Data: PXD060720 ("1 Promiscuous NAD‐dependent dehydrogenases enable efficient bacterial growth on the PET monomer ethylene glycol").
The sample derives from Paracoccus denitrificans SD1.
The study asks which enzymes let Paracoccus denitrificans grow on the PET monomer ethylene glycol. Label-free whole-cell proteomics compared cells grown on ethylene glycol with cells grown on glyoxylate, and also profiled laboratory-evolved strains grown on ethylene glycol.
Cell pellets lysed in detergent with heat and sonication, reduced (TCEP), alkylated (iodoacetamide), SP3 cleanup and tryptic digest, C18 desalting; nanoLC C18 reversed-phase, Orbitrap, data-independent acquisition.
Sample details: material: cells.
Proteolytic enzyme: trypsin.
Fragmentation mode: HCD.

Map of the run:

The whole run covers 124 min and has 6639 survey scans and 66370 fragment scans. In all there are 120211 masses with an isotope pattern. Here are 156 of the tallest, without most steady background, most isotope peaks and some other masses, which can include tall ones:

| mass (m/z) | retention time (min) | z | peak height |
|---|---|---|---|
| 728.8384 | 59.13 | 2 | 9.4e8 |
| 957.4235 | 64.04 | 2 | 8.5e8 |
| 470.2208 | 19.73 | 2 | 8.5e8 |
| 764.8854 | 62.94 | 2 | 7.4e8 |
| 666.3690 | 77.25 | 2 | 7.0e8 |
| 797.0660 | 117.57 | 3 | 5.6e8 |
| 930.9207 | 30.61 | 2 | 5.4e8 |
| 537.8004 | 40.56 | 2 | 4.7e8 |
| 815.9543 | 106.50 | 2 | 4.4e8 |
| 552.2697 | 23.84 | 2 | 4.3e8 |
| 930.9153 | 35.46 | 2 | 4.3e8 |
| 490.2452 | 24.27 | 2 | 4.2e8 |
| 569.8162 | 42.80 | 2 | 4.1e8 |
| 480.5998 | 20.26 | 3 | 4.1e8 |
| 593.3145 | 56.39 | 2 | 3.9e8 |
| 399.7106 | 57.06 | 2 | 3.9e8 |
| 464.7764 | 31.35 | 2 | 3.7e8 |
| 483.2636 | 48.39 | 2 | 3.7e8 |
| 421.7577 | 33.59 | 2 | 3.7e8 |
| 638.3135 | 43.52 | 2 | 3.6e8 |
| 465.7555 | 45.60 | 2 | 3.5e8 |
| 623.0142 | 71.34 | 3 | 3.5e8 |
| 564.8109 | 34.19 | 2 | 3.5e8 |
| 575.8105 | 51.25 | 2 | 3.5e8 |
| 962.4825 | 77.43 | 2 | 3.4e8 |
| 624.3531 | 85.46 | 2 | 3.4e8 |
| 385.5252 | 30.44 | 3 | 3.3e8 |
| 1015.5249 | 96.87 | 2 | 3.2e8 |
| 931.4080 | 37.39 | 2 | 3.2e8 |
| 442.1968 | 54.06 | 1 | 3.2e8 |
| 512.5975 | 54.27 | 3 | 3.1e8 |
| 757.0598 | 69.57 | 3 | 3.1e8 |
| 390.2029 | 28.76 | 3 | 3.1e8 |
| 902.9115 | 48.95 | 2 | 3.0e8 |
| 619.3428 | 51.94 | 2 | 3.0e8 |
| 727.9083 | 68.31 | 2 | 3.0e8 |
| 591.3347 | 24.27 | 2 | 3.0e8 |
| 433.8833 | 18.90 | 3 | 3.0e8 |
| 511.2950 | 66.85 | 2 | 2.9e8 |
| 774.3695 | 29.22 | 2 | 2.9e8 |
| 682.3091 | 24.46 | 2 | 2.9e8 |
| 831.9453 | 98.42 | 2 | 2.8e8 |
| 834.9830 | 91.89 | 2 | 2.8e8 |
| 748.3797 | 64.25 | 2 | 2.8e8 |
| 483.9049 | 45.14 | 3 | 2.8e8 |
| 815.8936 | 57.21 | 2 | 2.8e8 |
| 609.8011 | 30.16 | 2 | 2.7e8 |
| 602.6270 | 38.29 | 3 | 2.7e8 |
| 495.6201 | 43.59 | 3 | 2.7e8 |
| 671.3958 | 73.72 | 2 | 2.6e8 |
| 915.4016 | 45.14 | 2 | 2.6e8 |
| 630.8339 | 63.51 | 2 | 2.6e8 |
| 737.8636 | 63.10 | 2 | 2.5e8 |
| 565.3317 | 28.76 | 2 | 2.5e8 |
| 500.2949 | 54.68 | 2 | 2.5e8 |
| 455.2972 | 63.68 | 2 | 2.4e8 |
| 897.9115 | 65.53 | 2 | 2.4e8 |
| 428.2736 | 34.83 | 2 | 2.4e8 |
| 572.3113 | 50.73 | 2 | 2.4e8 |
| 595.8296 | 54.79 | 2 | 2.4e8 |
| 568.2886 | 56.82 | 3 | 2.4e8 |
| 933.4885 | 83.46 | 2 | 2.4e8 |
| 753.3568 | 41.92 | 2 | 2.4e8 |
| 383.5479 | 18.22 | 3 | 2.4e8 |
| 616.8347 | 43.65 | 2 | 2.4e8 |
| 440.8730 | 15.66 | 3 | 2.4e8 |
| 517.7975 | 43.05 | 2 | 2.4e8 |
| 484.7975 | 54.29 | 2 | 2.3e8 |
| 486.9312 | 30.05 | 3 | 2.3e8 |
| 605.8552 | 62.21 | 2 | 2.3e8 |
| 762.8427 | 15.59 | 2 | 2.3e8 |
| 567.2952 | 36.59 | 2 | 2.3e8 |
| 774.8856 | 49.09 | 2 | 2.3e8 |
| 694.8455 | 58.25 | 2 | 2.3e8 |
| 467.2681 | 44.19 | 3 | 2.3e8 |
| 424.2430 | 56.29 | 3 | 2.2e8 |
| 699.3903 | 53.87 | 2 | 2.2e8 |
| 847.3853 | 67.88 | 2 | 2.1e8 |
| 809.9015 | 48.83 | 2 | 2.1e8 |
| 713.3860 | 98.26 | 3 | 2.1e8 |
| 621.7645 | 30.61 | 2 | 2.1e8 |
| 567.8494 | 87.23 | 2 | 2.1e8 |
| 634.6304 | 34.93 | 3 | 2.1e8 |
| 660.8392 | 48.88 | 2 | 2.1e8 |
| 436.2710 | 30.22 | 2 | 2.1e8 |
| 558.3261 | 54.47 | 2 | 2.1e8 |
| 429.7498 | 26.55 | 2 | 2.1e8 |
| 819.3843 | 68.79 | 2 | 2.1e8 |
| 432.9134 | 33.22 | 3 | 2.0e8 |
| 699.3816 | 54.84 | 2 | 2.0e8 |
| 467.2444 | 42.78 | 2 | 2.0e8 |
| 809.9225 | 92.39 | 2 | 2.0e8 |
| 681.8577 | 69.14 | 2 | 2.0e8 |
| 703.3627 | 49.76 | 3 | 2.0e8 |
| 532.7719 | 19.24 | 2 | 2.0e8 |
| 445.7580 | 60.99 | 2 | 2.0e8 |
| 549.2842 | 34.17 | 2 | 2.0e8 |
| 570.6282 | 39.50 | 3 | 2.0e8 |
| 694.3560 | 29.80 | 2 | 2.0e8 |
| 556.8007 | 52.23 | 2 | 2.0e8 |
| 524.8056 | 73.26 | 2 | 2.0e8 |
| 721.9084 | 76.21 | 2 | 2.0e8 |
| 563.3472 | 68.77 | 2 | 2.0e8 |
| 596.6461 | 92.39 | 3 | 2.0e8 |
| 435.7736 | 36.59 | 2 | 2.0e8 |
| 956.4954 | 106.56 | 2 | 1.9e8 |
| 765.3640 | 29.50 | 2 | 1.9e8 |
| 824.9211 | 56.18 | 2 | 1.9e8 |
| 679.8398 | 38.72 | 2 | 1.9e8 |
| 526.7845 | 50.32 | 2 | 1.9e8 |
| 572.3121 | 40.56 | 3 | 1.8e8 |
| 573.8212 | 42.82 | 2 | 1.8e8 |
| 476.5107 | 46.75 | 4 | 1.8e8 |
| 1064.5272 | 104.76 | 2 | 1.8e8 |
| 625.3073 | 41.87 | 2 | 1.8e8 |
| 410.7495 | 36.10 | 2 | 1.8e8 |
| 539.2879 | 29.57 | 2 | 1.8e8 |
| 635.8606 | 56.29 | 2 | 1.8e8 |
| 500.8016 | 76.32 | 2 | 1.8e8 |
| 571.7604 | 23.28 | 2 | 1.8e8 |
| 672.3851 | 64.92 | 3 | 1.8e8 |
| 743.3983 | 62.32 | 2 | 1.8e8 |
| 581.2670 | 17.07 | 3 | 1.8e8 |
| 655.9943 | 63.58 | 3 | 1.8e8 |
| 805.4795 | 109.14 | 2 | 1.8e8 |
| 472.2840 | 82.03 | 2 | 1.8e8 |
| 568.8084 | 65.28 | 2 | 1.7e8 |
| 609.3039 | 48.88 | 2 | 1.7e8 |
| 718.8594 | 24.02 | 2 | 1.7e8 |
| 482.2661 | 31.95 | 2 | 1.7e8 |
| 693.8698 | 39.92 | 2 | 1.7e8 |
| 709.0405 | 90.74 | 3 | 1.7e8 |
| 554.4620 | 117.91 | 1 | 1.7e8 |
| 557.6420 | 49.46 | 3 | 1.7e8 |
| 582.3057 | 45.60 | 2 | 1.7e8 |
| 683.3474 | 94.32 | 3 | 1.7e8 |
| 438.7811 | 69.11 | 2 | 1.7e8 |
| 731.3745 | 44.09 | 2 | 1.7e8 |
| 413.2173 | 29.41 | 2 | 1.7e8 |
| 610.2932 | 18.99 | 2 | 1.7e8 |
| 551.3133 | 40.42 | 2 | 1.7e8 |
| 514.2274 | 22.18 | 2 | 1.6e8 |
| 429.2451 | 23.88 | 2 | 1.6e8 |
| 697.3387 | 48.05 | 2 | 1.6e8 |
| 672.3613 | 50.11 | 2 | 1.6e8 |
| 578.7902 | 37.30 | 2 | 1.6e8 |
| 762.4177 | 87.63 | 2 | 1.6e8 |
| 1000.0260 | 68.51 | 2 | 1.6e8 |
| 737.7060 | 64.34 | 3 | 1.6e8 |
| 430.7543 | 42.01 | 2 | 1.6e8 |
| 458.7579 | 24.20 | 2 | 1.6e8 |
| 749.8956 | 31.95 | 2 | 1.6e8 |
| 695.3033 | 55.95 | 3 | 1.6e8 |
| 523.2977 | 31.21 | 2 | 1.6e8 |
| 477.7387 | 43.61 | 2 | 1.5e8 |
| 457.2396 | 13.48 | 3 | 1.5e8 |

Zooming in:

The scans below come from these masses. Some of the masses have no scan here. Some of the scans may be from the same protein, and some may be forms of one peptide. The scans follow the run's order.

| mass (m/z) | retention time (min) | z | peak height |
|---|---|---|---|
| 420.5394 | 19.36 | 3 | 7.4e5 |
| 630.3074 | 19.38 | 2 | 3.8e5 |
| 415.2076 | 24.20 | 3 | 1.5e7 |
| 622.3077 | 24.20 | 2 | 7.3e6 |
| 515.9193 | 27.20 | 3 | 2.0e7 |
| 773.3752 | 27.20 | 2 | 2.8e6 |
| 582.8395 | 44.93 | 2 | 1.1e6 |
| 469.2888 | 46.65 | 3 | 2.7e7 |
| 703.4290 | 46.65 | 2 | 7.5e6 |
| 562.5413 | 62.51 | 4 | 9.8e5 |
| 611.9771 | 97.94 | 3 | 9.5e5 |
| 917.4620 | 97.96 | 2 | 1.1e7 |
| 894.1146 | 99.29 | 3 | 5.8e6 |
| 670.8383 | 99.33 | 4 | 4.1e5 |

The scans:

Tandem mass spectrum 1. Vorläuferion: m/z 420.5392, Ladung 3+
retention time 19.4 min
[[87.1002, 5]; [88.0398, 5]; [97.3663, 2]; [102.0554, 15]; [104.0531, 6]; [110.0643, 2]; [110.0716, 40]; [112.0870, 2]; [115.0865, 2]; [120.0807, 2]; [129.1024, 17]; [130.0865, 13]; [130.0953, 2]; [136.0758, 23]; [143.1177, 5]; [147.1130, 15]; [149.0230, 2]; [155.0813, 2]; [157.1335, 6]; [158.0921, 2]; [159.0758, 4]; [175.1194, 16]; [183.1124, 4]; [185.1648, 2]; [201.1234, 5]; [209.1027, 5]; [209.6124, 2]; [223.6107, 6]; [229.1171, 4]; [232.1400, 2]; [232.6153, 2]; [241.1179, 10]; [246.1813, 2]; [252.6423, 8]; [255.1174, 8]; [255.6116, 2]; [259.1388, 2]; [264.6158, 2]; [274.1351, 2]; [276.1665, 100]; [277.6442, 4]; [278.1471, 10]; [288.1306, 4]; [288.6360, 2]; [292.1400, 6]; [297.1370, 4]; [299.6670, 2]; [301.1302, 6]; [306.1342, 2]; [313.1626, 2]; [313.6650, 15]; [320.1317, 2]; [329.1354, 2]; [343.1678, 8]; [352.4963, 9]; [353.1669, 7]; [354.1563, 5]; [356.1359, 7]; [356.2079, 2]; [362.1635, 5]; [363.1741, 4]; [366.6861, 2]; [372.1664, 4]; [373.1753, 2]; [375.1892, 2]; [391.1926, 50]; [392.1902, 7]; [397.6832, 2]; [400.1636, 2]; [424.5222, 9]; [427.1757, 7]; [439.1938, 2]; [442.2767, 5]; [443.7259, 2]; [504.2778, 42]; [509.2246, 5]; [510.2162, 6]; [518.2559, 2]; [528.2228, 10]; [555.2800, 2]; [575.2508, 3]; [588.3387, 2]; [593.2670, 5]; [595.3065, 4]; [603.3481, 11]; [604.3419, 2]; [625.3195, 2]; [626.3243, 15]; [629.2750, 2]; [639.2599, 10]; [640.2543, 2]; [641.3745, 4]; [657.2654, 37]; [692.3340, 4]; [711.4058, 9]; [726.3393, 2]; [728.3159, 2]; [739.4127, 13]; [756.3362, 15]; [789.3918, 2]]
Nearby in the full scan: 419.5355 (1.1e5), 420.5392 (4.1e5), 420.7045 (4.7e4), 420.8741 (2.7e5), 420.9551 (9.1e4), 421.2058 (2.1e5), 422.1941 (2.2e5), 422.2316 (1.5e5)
What each peak is:
- 88.0398: imm(D)
- 102.0554: imm(E)
- 104.0531: imm(M)
- 110.0716: imm(H)
- 112.0870: imm(R-17)
- 155.0813: b2-64
- 158.0921: y1-17
- 175.1194: y1
- 201.1234: internal-EV-28
- 209.1027: internal-AH
- 229.1171: internal-EV
- 252.6423: y4^2
- 255.6116: b5-18^2
- 259.1388: y2-17
- 264.6158: b5^2
- 276.1665: y2
- 292.1400: b3-64
- 320.1317: b6-18^2
- 329.1354: b6^2
- 356.1359: b3
- 391.1926: y3
- 427.1757: b4
- 439.1938: internal-HATE
- 504.2778: y4
- 510.2162: b5-18
- 528.2228: b5
- 593.2670: b6-64
- 603.3481: y5
- 629.2750: a6
- 639.2599: b6-18
- 657.2654: b6
- 692.3340: b7-64
- 756.3362: b7
Potential peptides:
* M[Oxidation]AHATEVLDTR | 99%

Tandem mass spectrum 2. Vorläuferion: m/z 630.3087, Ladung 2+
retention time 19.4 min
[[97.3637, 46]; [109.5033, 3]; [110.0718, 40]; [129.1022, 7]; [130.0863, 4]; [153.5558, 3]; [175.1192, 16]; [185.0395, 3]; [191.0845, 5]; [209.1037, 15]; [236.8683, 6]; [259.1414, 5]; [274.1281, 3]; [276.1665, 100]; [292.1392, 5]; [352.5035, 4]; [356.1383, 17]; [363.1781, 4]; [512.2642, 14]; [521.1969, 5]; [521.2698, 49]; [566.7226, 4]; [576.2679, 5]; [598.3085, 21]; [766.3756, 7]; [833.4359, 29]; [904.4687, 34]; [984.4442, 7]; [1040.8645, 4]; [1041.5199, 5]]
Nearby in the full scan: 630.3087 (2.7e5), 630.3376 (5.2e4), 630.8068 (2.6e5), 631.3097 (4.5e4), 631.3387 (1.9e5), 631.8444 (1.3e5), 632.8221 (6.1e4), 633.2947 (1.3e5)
Same neutral mass as scan 1, at another charge and at about the same time. Shared peaks include that scan's b3, y1 and y2.
What each peak is:
- 110.0718: imm(H)
- 175.1192: y1
- 191.0845: a2
- 209.1037: internal-AH
- 259.1414: y2-17
- 276.1665: y2
- 292.1392: b3-64
- 356.1383: b3
- 363.1781: b4-64
- 512.2642: y9-18^2
- 521.2698: y9^2
- 598.3085: p-64^2
- 833.4359: y7
- 904.4687: y8
- 984.4442: b9
Potential peptides:
* M[Oxidation]AHATEVLDTR | 98%

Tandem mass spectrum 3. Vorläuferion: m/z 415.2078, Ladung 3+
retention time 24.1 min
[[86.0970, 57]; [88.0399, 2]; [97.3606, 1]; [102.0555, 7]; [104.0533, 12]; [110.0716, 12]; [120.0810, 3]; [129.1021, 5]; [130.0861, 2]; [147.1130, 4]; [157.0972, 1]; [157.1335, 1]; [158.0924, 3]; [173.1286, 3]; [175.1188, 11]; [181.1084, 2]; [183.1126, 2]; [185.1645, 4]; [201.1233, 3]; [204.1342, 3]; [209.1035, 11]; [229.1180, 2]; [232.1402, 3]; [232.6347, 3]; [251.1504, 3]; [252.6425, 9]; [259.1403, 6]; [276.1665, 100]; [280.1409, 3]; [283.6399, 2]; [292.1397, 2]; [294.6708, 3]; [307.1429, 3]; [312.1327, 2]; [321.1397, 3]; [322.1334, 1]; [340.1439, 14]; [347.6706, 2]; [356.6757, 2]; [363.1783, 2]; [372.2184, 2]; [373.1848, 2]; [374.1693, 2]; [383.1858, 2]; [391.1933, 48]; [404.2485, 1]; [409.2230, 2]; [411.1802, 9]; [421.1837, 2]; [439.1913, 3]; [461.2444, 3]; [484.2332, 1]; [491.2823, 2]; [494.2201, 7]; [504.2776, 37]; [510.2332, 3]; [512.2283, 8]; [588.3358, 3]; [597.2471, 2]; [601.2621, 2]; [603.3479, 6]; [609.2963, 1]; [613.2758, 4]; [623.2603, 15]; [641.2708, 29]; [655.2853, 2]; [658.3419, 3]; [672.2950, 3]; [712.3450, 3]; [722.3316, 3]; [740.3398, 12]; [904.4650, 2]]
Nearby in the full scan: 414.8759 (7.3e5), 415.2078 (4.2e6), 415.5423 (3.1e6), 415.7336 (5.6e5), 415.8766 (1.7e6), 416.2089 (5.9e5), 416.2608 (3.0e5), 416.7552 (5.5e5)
Relative to scan 1, the neutral mass is about 15.99 Da lighter. Recurring here: scan 1's y1, y2, y3, y4, y4^2 and y5. Moved by the same mass, divided by the ion's charge: that scan's b3 to 340.1439, b4 to 411.1802, b5 to 512.2283, b6 to 641.2708, b6^2 to 321.1397.
What each peak is:
- 86.0970: imm(L/I)
- 88.0399: imm(D)
- 102.0555: imm(E)
- 104.0533: imm(M)
- 110.0716: imm(H)
- 158.0924: y1-17
- 175.1188: y1
- 181.1084: internal-AH-28
- 201.1233: internal-EV-28
- 209.1035: internal-AH
- 229.1180: internal-EV
- 252.6425: y4^2
- 259.1403: y2-17
- 276.1665: y2
- 280.1409: internal-AHA
- 312.1327: b6-18^2
- 321.1397: b6^2
- 322.1334: b3-18
- 340.1439: b3
- 373.1848: y3-18
- 374.1693: y3-17
- 383.1858: a4
- 391.1933: y3
- 411.1802: b4
- 439.1913: internal-HATE
- 484.2332: a5
- 494.2201: b5-18
- 504.2776: y4
- 512.2283: b5
- 603.3479: y5
- 613.2758: a6
- 623.2603: b6-18
- 641.2708: b6
- 712.3450: a7
- 722.3316: b7-18
- 740.3398: b7
- 904.4650: y8
Potential peptides:
* MAHATEVLDTR | 99%
Probably mixed in: IHGTMDPSSIGK [z=3] - y1 147.1130, y2 204.1342, b2 251.1504, y4 404.2485, y5 491.2823, y6 588.3358, b6 655.2853

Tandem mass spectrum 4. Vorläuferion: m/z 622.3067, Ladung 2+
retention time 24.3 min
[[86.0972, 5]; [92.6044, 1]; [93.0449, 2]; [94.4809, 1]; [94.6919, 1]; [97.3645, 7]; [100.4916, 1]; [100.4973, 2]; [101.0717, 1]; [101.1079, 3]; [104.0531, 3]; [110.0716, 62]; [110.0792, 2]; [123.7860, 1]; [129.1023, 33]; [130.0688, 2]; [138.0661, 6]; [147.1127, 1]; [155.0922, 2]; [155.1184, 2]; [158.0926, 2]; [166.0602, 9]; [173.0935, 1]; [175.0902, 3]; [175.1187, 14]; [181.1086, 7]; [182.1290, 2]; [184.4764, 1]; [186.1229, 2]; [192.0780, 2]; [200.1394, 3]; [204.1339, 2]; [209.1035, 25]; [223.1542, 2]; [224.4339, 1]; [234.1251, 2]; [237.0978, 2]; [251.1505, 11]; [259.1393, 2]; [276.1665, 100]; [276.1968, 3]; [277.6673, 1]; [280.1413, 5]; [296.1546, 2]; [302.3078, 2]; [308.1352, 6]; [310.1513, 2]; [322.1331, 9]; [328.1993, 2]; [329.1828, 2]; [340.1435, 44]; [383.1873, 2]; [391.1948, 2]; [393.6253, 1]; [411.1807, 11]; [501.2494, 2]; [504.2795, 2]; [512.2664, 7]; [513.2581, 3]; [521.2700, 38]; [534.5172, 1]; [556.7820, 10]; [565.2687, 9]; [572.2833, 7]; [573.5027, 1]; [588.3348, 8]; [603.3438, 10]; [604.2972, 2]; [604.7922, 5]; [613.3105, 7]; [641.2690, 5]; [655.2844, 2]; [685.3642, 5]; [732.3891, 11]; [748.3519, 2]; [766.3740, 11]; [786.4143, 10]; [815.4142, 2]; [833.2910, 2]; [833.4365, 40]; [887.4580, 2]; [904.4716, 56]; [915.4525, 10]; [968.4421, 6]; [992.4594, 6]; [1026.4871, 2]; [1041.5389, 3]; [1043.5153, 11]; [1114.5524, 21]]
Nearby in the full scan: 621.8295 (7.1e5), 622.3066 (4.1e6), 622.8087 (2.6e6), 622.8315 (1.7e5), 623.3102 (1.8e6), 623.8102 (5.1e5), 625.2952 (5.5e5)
The same neutral mass as scan 3, in a different charge state and at about the same time. Recurring here: that scan's b4, b6, y1, y2, y3, y4, y5 and y8.
What each peak is:
- 86.0972: imm(L/I)
- 104.0531: imm(M)
- 110.0716: imm(H)
- 158.0926: y1-17
- 173.0935: internal-AT
- 175.0902: a2
- 175.1187: y1
- 181.1086: internal-AH-28
- 209.1035: internal-AH
- 259.1393: y2-17
- 276.1665: y2
- 280.1413: internal-AHA
- 310.1513: internal-HAT
- 322.1331: b3-18
- 340.1435: b3
- 383.1873: a4
- 391.1948: y3
- 411.1807: b4
- 504.2795: y4
- 512.2664: y9-18^2
- 521.2700: y9^2
- 556.7820: y10^2
- 603.3438: y5
- 641.2690: b6
- 732.3891: y6
- 833.4365: y7
- 904.4716: y8
- 968.4421: b9
- 1041.5389: y9
Potential peptides:
* MAHATEVLDTR | 99%
Probably mixed in: KAQETLAYYR [z=2] - b2 200.1394, b3 328.1993, y4 572.2833, y5 685.3642, y6 786.4143, y7 915.4525, y8 1043.5153, y9 1114.5524

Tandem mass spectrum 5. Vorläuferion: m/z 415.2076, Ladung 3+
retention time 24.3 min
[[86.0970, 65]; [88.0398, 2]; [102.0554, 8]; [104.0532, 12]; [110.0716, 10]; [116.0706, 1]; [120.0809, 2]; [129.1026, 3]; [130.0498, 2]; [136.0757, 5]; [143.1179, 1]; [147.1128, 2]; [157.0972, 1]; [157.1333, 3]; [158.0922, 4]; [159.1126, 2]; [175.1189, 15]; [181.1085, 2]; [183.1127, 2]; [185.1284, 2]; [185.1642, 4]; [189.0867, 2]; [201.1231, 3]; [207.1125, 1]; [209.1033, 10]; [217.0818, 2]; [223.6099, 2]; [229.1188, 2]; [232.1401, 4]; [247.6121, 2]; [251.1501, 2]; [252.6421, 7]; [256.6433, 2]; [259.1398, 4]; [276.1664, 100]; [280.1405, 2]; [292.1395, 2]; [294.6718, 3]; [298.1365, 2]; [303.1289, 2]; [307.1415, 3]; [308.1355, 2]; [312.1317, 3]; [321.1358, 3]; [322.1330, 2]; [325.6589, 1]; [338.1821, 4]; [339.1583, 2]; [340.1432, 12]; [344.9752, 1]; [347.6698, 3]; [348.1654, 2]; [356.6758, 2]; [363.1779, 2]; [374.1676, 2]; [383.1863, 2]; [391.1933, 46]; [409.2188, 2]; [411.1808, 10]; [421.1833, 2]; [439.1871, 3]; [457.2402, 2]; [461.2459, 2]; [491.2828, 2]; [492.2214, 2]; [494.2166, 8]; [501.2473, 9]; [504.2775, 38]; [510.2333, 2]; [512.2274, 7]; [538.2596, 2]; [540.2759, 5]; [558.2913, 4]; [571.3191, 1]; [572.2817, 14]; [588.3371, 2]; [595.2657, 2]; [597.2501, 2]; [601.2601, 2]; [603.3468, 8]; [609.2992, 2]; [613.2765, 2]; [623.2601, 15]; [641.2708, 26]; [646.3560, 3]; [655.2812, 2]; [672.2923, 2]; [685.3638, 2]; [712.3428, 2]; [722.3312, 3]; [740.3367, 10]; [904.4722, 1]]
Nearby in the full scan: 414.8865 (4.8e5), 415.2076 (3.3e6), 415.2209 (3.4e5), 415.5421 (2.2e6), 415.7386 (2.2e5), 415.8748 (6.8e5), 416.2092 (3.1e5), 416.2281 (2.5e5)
The same precursor as scan 3 and at about the same time. The peaks in common include scan 3's b7, y1, y2, y3, y4, y4^2, y5 and y8.
What each peak is:
- 86.0970: imm(L/I)
- 88.0398: imm(D)
- 102.0554: imm(E)
- 104.0532: imm(M)
- 110.0716: imm(H)
- 158.0922: y1-17
- 175.1189: y1
- 181.1085: internal-AH-28
- 189.0867: internal-DT-28
- 201.1231: internal-EV-28
- 209.1033: internal-AH
- 217.0818: internal-DT
- 229.1188: internal-EV
- 247.6121: b5-18^2
- 252.6421: y4^2
- 259.1398: y2-17
- 276.1664: y2
- 280.1405: internal-AHA
- 312.1317: b6-18^2
- 321.1358: b6^2
- 322.1330: b3-18
- 340.1432: b3
- 374.1676: y3-17
- 383.1863: a4
- 391.1933: y3
- 411.1808: b4
- 494.2166: b5-18
- 504.2775: y4
- 512.2274: b5
- 603.3468: y5
- 613.2765: a6
- 623.2601: b6-18
- 641.2708: b6
- 712.3428: a7
- 722.3312: b7-18
- 740.3367: b7
- 904.4722: y8
Potential peptides:
* MAHATEVLDTR | 99%

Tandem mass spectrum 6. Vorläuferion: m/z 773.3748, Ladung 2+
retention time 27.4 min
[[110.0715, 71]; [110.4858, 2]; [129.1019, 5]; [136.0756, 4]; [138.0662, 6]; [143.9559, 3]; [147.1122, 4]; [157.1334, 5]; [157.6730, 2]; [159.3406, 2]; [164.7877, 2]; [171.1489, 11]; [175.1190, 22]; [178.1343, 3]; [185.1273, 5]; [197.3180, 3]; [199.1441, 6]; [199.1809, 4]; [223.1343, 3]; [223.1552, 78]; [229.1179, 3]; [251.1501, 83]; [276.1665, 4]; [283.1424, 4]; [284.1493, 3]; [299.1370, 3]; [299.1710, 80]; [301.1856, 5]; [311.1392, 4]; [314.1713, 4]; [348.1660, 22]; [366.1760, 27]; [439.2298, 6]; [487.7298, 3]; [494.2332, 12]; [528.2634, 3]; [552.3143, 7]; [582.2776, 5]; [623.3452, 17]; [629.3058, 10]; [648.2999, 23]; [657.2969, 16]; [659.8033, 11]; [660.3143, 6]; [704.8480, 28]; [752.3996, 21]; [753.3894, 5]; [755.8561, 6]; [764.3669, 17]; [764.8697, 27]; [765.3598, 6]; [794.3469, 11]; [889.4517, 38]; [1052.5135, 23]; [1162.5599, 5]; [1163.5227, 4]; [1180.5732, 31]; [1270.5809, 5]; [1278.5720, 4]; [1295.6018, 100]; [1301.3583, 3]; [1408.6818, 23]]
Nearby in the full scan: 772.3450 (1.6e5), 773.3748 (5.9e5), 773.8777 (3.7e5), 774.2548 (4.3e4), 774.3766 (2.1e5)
What each peak is:
- 110.0715: imm(H)
- 136.0756: imm(Y)
- 157.1334: internal-AL-28
- 175.1190: y1
- 185.1273: internal-AL
- 223.1552: a2
- 229.1179: internal-LD
- 251.1501: b2
- 276.1665: y2
- 314.1713: internal-EAL
- 348.1660: b3-18
- 366.1760: b3
- 439.2298: y3
- 494.2332: b4
- 552.3143: y4
- 582.2776: y9-17^2
- 623.3452: y5
- 629.3058: a5
- 648.2999: y10^2
- 657.2969: b5
- 704.8480: y11^2
- 752.3996: y6
- 764.3669: p-18^2
- 764.8697: p-17^2
- 889.4517: y7
- 1052.5135: y8
- 1162.5599: y9-18
- 1180.5732: y9
- 1270.5809: b10
- 1278.5720: y10-17
- 1295.6018: y10
- 1408.6818: y11
Potential peptides:
* HLDQYHEALYTR | 99%

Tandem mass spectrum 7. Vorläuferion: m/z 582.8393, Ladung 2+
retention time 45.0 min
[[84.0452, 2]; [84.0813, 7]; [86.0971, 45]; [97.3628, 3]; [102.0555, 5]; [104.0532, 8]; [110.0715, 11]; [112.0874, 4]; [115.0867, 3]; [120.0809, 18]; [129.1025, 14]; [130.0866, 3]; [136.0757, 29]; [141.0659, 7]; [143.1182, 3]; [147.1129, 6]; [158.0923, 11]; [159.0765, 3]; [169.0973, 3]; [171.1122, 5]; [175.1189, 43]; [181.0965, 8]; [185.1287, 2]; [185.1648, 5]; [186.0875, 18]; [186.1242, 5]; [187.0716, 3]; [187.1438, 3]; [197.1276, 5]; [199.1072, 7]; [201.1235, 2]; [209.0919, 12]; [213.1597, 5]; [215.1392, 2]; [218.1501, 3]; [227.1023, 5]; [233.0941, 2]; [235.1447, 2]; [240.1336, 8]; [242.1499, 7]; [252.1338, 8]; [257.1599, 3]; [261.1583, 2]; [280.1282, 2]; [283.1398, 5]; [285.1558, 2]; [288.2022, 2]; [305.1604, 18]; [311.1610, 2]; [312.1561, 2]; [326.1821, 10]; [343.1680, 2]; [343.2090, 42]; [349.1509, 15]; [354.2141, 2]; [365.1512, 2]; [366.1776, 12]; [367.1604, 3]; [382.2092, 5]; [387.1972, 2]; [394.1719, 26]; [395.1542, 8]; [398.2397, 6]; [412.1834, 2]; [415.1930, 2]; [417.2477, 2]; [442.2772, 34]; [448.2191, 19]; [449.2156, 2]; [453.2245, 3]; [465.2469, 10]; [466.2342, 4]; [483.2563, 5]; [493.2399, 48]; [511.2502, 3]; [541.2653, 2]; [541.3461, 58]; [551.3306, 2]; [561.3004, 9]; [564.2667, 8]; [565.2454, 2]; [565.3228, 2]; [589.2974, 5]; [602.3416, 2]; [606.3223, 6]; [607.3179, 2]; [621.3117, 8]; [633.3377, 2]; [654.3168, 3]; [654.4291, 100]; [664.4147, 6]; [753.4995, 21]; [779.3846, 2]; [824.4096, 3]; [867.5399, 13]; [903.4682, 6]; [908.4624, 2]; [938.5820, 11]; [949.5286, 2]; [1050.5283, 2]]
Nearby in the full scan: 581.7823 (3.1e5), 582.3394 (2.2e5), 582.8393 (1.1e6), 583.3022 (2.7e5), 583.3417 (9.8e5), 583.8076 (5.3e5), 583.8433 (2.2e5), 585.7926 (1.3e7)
What each peak is:
- 84.0452: imm(E-18)
- 86.0971: imm(L/I)
- 102.0555: a1
- 112.0874: imm(R-17)
- 158.0923: y1-17
- 169.0973: internal-PA
- 175.1189: y1
- 185.1648: internal-VL-28
- 186.0875: internal-AN
- 197.1276: internal-VP
- 199.1072: a2
- 209.0919: b2-18
- 213.1597: internal-VL
- 227.1023: b2
- 280.1282: b3-18
- 283.1398: internal-PAN
- 285.1558: internal-ANV
- 326.1821: y3-17
- 343.2090: y3
- 382.2092: internal-PANV
- 394.1719: b4-18
- 395.1542: b4-17
- 398.2397: internal-ANVL
- 412.1834: b4
- 442.2772: y4
- 483.2563: a5
- 493.2399: b5-18
- 511.2502: b5
- 541.3461: y5
- 606.3223: b6-18
- 654.4291: y6
- 753.4995: y7
- 867.5399: y8
- 938.5820: y9
Potential peptides:
* EPANVLVVPAR | 99%

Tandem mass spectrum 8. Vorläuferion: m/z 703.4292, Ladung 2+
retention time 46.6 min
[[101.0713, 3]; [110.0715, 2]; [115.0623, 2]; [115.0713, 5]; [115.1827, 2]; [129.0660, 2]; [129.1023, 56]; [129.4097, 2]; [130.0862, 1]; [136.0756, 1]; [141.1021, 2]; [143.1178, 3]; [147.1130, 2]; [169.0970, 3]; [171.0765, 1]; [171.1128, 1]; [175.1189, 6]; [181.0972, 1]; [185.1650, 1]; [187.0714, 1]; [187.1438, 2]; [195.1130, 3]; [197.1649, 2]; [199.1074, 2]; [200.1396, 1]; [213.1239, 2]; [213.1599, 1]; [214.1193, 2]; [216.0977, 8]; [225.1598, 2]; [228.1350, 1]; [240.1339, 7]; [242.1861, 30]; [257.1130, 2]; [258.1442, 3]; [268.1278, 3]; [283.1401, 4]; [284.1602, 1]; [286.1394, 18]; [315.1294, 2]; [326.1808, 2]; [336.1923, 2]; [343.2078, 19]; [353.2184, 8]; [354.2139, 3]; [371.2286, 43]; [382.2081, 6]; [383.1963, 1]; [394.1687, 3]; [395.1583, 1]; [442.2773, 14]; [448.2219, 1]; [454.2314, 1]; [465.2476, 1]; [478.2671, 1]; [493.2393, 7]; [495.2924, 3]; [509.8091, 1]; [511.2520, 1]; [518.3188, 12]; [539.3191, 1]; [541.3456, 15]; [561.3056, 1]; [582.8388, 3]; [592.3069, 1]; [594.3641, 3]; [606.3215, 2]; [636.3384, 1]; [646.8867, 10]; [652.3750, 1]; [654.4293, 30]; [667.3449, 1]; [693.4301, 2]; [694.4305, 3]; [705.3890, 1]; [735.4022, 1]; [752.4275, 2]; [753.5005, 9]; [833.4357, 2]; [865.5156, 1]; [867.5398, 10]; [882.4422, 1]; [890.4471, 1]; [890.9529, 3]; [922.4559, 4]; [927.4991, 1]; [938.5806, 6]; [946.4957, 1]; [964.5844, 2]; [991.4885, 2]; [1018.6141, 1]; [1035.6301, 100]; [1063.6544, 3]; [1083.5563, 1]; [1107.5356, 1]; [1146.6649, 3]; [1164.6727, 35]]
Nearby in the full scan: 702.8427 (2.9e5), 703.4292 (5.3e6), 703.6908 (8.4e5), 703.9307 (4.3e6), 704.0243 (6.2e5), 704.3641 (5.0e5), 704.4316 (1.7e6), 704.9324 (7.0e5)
Compared with scan 7, the neutral mass is about 241.18 Da heavier. Shared peaks include scan 7's y1, y3, y4, y5, y6, y7, y8 and y9. Moved by the same mass: that scan's b5 to 752.4275 (b7 here).
What each peak is:
- 141.1021: internal-PA-28
- 169.0970: internal-PA
- 175.1189: y1
- 185.1650: internal-VL-28
- 213.1599: internal-VL
- 214.1193: internal-NV
- 225.1598: b2-17
- 240.1339: internal-KE-18
- 242.1861: b2
- 258.1442: internal-KE
- 283.1401: internal-PAN
- 326.1808: y3-17
- 343.2078: y3
- 353.2184: b3-18
- 371.2286: b3
- 382.2081: internal-PANV
- 442.2773: y4
- 495.2924: internal-PANVL
- 509.8091: y10-17^2
- 518.3188: y10^2
- 539.3191: b5
- 541.3456: y5
- 582.8388: y11^2
- 594.3641: internal-PANVLV
- 636.3384: b6-17
- 646.8867: y12^2
- 654.4293: y6
- 694.4305: p-18^2
- 735.4022: b7-17
- 752.4275: b7
- 753.5005: y7
- 865.5156: b8
- 867.5398: y8
- 938.5806: y9
- 964.5844: b9
- 1035.6301: y10
- 1063.6544: b10
- 1146.6649: y11-18
- 1164.6727: y11
Potential peptides:
* LKEPANVLVVPAR | 99%

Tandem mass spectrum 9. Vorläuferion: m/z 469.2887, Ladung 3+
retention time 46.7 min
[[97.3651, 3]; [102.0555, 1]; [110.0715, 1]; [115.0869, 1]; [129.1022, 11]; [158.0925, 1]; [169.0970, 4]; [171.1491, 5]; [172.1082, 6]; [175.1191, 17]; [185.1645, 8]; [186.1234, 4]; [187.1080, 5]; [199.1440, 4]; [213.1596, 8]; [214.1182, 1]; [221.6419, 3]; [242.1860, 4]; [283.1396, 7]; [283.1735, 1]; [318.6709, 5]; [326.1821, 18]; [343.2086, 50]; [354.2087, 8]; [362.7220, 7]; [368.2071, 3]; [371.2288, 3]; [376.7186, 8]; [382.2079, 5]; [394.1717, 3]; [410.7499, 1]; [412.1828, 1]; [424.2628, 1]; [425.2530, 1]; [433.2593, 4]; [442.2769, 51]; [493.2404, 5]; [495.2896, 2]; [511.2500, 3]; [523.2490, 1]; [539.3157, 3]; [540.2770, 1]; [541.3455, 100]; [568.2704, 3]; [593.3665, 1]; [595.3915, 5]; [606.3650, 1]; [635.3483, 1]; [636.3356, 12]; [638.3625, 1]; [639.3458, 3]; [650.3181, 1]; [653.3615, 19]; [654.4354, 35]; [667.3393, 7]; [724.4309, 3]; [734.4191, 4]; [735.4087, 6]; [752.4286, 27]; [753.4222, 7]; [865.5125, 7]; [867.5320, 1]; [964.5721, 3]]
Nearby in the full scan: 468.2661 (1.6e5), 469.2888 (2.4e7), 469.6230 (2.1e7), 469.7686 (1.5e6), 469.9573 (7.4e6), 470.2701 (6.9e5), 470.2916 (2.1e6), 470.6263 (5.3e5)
The same neutral mass as scan 8, at another charge and at about the same time. The peaks in common include scan 8's b7, b8, y1, y3, y4, y5, y6 and y8.
What each peak is:
- 102.0555: imm(E)
- 158.0925: y1-17
- 169.0970: internal-PA
- 171.1491: internal-VV-28
- 172.1082: y3^2
- 175.1191: y1
- 185.1645: internal-VL-28
- 186.1234: internal-NV-28
- 199.1440: internal-VV
- 213.1596: internal-VL
- 214.1182: internal-NV
- 221.6419: y4^2
- 242.1860: b2
- 283.1396: internal-PAN
- 318.6709: b6-17^2
- 326.1821: y3-17
- 343.2086: y3
- 368.2071: b7-17^2
- 371.2288: b3
- 376.7186: b7^2
- 382.2079: internal-PANV
- 412.1828: internal-EPAN
- 425.2530: y4-17
- 433.2593: b8^2
- 442.2769: y4
- 495.2896: internal-PANVL
- 539.3157: b5
- 541.3455: y5
- 635.3483: b6-18
- 636.3356: b6-17
- 653.3615: b6
- 654.4354: y6
- 724.4309: a7
- 734.4191: b7-18
- 735.4087: b7-17
- 752.4286: b7
- 865.5125: b8
- 867.5320: y8
Potential peptides:
* LKEPANVLVVPAR | 98%

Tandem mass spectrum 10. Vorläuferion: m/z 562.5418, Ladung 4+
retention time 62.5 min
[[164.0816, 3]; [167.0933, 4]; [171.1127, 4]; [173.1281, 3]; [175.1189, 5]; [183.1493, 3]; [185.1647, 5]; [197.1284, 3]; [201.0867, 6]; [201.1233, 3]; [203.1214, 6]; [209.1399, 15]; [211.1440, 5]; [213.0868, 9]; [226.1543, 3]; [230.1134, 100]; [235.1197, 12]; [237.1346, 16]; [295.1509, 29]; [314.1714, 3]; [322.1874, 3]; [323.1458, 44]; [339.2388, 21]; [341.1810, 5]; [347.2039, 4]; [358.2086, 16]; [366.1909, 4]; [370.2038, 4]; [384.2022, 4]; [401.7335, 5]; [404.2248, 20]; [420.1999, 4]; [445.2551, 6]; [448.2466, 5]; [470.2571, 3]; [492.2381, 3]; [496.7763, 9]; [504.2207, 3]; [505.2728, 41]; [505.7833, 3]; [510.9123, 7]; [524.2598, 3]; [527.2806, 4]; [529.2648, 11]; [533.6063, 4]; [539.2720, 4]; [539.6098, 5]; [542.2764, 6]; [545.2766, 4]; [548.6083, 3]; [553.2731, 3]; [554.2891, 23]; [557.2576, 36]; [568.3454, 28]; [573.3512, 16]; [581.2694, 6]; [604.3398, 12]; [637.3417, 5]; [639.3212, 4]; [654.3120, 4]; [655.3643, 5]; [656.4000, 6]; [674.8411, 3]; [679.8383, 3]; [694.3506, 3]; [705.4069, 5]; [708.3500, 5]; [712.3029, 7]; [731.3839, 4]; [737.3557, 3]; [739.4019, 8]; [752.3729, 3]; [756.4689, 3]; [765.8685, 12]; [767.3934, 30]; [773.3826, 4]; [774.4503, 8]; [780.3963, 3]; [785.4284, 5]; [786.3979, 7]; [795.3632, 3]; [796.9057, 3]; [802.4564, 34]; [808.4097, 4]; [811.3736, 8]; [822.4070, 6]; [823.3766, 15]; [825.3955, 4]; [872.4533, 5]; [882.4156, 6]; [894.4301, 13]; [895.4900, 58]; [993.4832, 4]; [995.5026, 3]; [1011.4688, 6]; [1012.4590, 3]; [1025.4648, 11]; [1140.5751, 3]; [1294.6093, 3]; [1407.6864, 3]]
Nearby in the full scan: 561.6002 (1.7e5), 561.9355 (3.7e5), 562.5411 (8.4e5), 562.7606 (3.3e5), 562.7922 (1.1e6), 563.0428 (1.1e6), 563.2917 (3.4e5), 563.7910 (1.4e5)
What each peak is:
- 175.1189: y1
- 209.1399: a2
- 230.1134: internal-TGA
- 237.1346: b2
- 322.1874: internal-LAH
- 347.2039: y3
- 366.1909: b3-18
- 384.2022: b3
- 404.2248: y4
- 505.2728: y5
- 510.9123: b15^3
- 524.2598: b5-18
- 542.2764: b5
- 548.6083: b16^3
- 554.2891: b10^2
- 604.3398: y6
- 637.3417: b6-18
- 639.3212: y13^2
- 655.3643: b6
- 674.8411: y14^2
- 679.8383: b13^2
- 731.3839: y15^2
- 737.3557: b14^2
- 765.8685: b15^2
- 774.4503: y8
- 786.3979: b7
- 796.9057: y16^2
- 822.4070: b16^2
- 872.4533: y9-17
- 1140.5751: y12
Potential peptides:
* HVFASLMLAHGHGDGLVTGATR | 99%

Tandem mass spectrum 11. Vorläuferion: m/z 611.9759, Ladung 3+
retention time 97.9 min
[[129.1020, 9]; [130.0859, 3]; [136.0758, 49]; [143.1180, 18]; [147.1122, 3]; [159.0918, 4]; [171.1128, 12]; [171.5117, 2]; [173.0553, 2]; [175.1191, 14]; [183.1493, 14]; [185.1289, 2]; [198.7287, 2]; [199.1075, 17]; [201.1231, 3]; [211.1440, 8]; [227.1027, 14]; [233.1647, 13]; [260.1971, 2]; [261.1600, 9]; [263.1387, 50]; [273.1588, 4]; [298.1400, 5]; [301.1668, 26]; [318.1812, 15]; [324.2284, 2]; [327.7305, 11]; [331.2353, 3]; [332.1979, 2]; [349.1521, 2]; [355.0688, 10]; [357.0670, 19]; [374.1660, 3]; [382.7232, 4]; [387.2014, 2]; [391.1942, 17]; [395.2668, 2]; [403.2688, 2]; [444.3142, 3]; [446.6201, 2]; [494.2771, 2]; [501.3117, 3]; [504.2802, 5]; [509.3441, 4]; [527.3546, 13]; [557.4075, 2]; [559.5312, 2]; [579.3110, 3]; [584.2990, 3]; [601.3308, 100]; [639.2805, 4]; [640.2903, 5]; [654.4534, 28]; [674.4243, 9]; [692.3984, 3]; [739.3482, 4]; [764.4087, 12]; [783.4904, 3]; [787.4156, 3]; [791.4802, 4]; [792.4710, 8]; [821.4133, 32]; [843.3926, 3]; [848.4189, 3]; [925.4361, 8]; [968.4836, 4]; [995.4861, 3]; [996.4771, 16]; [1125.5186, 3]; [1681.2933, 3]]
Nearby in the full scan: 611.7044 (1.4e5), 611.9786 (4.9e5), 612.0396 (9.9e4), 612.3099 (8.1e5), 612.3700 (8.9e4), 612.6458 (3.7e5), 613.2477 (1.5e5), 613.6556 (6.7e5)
What each peak is:
- 136.0758: imm(Y)
- 143.1180: a2
- 171.1128: b2
- 175.1191: y1
- 183.1493: internal-PI-28
- 201.1231: internal-LS
- 211.1440: internal-PI
- 233.1647: internal-FL-28
- 261.1600: internal-FL
- 301.1668: y5^2
- 318.1812: b3
- 332.1979: internal-AFL
- 349.1521: internal-FSN
- 374.1660: y3-17
- 391.1942: y3
- 504.2802: y4
- 584.2990: y5-17
- 601.3308: y5
- 821.4133: y7
- 968.4836: y8
- 996.4771: b9-17
Potential peptides:
* VAFLSFSNFGYPISER | 99%

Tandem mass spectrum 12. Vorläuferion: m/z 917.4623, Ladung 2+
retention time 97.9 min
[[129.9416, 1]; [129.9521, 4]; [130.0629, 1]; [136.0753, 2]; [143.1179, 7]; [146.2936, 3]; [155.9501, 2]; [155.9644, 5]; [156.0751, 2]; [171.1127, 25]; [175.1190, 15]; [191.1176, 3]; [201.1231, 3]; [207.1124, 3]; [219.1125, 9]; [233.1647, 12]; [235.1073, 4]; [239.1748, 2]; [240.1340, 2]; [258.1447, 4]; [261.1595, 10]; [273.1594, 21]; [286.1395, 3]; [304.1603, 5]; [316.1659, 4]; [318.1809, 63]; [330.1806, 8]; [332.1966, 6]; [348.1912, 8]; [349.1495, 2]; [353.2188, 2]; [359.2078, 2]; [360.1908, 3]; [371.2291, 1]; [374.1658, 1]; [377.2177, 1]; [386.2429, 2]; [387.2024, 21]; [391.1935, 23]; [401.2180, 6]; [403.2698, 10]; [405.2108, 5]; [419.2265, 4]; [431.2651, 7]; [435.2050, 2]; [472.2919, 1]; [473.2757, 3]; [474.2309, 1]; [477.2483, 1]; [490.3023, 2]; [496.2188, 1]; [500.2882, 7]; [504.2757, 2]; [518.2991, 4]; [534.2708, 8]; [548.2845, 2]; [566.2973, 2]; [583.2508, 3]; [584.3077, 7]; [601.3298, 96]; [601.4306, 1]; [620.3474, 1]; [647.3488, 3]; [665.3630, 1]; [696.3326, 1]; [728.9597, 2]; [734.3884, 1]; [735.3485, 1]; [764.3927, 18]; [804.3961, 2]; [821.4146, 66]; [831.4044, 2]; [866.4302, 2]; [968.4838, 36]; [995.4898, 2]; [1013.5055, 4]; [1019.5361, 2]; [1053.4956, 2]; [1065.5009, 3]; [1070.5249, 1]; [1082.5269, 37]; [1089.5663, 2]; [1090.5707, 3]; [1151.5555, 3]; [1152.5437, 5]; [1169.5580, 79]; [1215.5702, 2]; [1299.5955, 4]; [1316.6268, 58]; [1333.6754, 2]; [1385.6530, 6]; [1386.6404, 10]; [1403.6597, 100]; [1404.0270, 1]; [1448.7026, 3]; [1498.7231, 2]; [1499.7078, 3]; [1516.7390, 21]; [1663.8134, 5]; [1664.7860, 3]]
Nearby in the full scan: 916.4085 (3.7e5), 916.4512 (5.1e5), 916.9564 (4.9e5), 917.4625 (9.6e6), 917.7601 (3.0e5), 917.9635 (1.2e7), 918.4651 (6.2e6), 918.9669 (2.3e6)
The same neutral mass as scan 11, in a different charge state and at about the same time. The peaks in common include that scan's b2, b3, y1, y3, y4, y5, y7 and y8.
What each peak is:
- 136.0753: imm(Y)
- 143.1179: a2
- 171.1127: b2
- 175.1190: y1
- 191.1176: internal-AF-28
- 201.1231: internal-LS
- 207.1124: internal-SF-28
- 219.1125: internal-AF
- 233.1647: internal-FL-28
- 235.1073: internal-SF
- 261.1595: internal-FL
- 304.1603: y2
- 318.1809: b3
- 330.1806: internal-FLS-18
- 332.1966: internal-AFL
- 348.1912: internal-FLS
- 349.1495: internal-FSN
- 374.1658: y3-17
- 391.1935: y3
- 403.2698: a4
- 419.2265: internal-AFLS
- 431.2651: b4
- 490.3023: a5
- 496.2188: internal-FSNF
- 500.2882: b5-18
- 504.2757: y4
- 518.2991: b5
- 584.3077: y5-17
- 601.3298: y5
- 647.3488: b6-18
- 665.3630: b6
- 734.3884: b7-18
- 764.3927: y6
- 821.4146: y7
- 968.4838: y8
- 995.4898: b9-18
- 1013.5055: b9
- 1053.4956: b10-17
- 1065.5009: y9-17
- 1070.5249: b10
- 1082.5269: y9
- 1151.5555: y10-18
- 1169.5580: y10
- 1299.5955: y11-17
- 1316.6268: y11
- 1385.6530: y12-18
- 1386.6404: y12-17
- 1403.6597: y12
- 1498.7231: y13-18
- 1499.7078: y13-17
- 1516.7390: y13
- 1663.8134: y14
Potential peptides:
* VAFLSFSNFGYPISER | 99%

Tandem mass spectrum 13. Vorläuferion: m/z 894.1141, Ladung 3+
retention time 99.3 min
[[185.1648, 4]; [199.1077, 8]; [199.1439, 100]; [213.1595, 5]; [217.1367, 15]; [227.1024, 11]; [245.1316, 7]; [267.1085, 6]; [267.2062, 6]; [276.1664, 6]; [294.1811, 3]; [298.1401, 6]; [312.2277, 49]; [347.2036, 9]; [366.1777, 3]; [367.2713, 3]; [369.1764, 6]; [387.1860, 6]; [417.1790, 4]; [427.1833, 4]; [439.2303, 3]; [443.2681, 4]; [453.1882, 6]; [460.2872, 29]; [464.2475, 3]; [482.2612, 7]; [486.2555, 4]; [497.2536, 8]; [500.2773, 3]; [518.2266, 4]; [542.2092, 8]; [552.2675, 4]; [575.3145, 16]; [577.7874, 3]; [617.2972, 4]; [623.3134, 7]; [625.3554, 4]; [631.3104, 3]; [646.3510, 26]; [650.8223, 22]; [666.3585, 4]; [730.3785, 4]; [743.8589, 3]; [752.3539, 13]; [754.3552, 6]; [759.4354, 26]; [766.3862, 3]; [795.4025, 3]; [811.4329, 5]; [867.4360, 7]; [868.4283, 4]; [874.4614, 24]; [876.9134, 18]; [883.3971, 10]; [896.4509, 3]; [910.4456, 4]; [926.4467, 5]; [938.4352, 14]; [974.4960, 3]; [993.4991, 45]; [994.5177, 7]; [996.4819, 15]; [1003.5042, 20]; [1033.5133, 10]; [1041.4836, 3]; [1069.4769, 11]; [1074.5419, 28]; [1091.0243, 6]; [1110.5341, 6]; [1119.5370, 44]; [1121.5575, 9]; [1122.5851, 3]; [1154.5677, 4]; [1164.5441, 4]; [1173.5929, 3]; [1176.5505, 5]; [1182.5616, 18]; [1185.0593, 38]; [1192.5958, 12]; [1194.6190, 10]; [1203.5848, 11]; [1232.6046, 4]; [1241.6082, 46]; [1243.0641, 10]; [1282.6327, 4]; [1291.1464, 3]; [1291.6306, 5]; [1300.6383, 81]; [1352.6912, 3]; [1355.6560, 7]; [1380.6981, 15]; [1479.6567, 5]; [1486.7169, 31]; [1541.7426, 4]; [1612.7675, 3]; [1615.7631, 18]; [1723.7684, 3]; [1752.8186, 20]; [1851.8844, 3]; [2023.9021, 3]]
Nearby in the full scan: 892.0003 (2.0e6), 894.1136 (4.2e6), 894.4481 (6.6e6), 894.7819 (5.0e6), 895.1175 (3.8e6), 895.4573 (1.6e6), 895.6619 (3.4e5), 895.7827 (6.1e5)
What each peak is:
- 185.1648: internal-VL-28
- 199.1077: internal-PE-28
- 199.1439: b2
- 213.1595: internal-VL
- 217.1367: internal-LM-28
- 227.1024: internal-PE
- 245.1316: internal-LM
- 267.1085: internal-HE
- 276.1664: y2
- 298.1401: internal-PEA
- 312.2277: b3
- 347.2036: y3
- 366.1777: internal-VHE
- 387.1860: internal-GDTL
- 417.1790: internal-LMGD
- 427.1833: internal-PEAE
- 443.2681: b4
- 453.1882: internal-HEW
- 460.2872: y4
- 542.2092: internal-PEAED
- 575.3145: y5
- 646.3510: y6
- 650.8223: y12^2
- 730.3785: b13-18^2
- 743.8589: y13^2
- 759.4354: y7
- 811.4329: b8-18
- 874.4614: y8
- 876.9134: y15^2
- 926.4467: y16^2
- 1003.5042: y9
- 1033.5133: y18^2
- 1074.5419: y10
- 1091.0243: y19^2
- 1110.5341: y20-18^2
- 1119.5370: y20^2
- 1176.5505: y21-17^2
- 1185.0593: y21^2
- 1194.6190: b11
- 1203.5848: y11
- 1232.6046: y22-18^2
- 1241.6082: y22^2
- 1282.6327: y12-18
- 1300.6383: y12
- 1380.6981: b12
- 1486.7169: y13
- 1615.7631: y14
- 1752.8186: y15
- 1851.8844: y16
Potential peptides:
* VVLMGDTLVHEWPEAEDLADIATR | 99%

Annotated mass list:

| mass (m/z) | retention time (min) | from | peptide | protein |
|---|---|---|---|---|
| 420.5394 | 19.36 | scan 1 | M[Oxidation]AHATEVLDTR | Malate dehydrogenase (Oxaloacetate-decarboxylating) (NADP(+)), Phosphate acetyltransferase (A1B0B6) |
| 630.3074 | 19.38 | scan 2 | M[Oxidation]AHATEVLDTR | Malate dehydrogenase (Oxaloacetate-decarboxylating) (NADP(+)), Phosphate acetyltransferase (A1B0B6) |
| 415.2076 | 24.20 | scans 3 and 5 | MAHATEVLDTR | Malate dehydrogenase (Oxaloacetate-decarboxylating) (NADP(+)), Phosphate acetyltransferase (A1B0B6) |
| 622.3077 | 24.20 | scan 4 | MAHATEVLDTR | Malate dehydrogenase (Oxaloacetate-decarboxylating) (NADP(+)), Phosphate acetyltransferase (A1B0B6) |
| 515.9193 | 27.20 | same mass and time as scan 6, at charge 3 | HLDQYHEALYTR | Malate dehydrogenase (Oxaloacetate-decarboxylating) (NADP(+)), Phosphate acetyltransferase (A1B0B6) |
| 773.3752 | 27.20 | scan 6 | HLDQYHEALYTR | Malate dehydrogenase (Oxaloacetate-decarboxylating) (NADP(+)), Phosphate acetyltransferase (A1B0B6) |
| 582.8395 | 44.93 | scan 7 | EPANVLVVPAR | Malate dehydrogenase (Oxaloacetate-decarboxylating) (NADP(+)), Phosphate acetyltransferase (A1B0B6) |
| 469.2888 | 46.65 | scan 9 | LKEPANVLVVPAR | Malate dehydrogenase (Oxaloacetate-decarboxylating) (NADP(+)), Phosphate acetyltransferase (A1B0B6) |
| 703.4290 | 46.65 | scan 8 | LKEPANVLVVPAR | Malate dehydrogenase (Oxaloacetate-decarboxylating) (NADP(+)), Phosphate acetyltransferase (A1B0B6) |
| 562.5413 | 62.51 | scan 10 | HVFASLMLAHGHGDGLVTGATR | Malate dehydrogenase (Oxaloacetate-decarboxylating) (NADP(+)), Phosphate acetyltransferase (A1B0B6) |
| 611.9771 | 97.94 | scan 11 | VAFLSFSNFGYPISER | Malate dehydrogenase (Oxaloacetate-decarboxylating) (NADP(+)), Phosphate acetyltransferase (A1B0B6) |
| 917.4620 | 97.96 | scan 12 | VAFLSFSNFGYPISER | Malate dehydrogenase (Oxaloacetate-decarboxylating) (NADP(+)), Phosphate acetyltransferase (A1B0B6) |
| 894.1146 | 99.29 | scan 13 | VVLMGDTLVHEWPEAEDLADIATR | Malate dehydrogenase (Oxaloacetate-decarboxylating) (NADP(+)), Phosphate acetyltransferase (A1B0B6) |
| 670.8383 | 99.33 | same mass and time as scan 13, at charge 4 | VVLMGDTLVHEWPEAEDLADIATR | Malate dehydrogenase (Oxaloacetate-decarboxylating) (NADP(+)), Phosphate acetyltransferase (A1B0B6) |

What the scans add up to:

- Scans 1, 2, 3, 4, 5, 6, 7, 8, 9, 10, 11, 12 and 13: 7 peptides of Malate dehydrogenase (Oxaloacetate-decarboxylating) (NADP(+)), Phosphate acetyltransferase (Pden_0848, A1B0B6). These scans cover residues 511-522, 542-563, 596-619, 633-648, 652-662 and 691-703 of its 760 residues.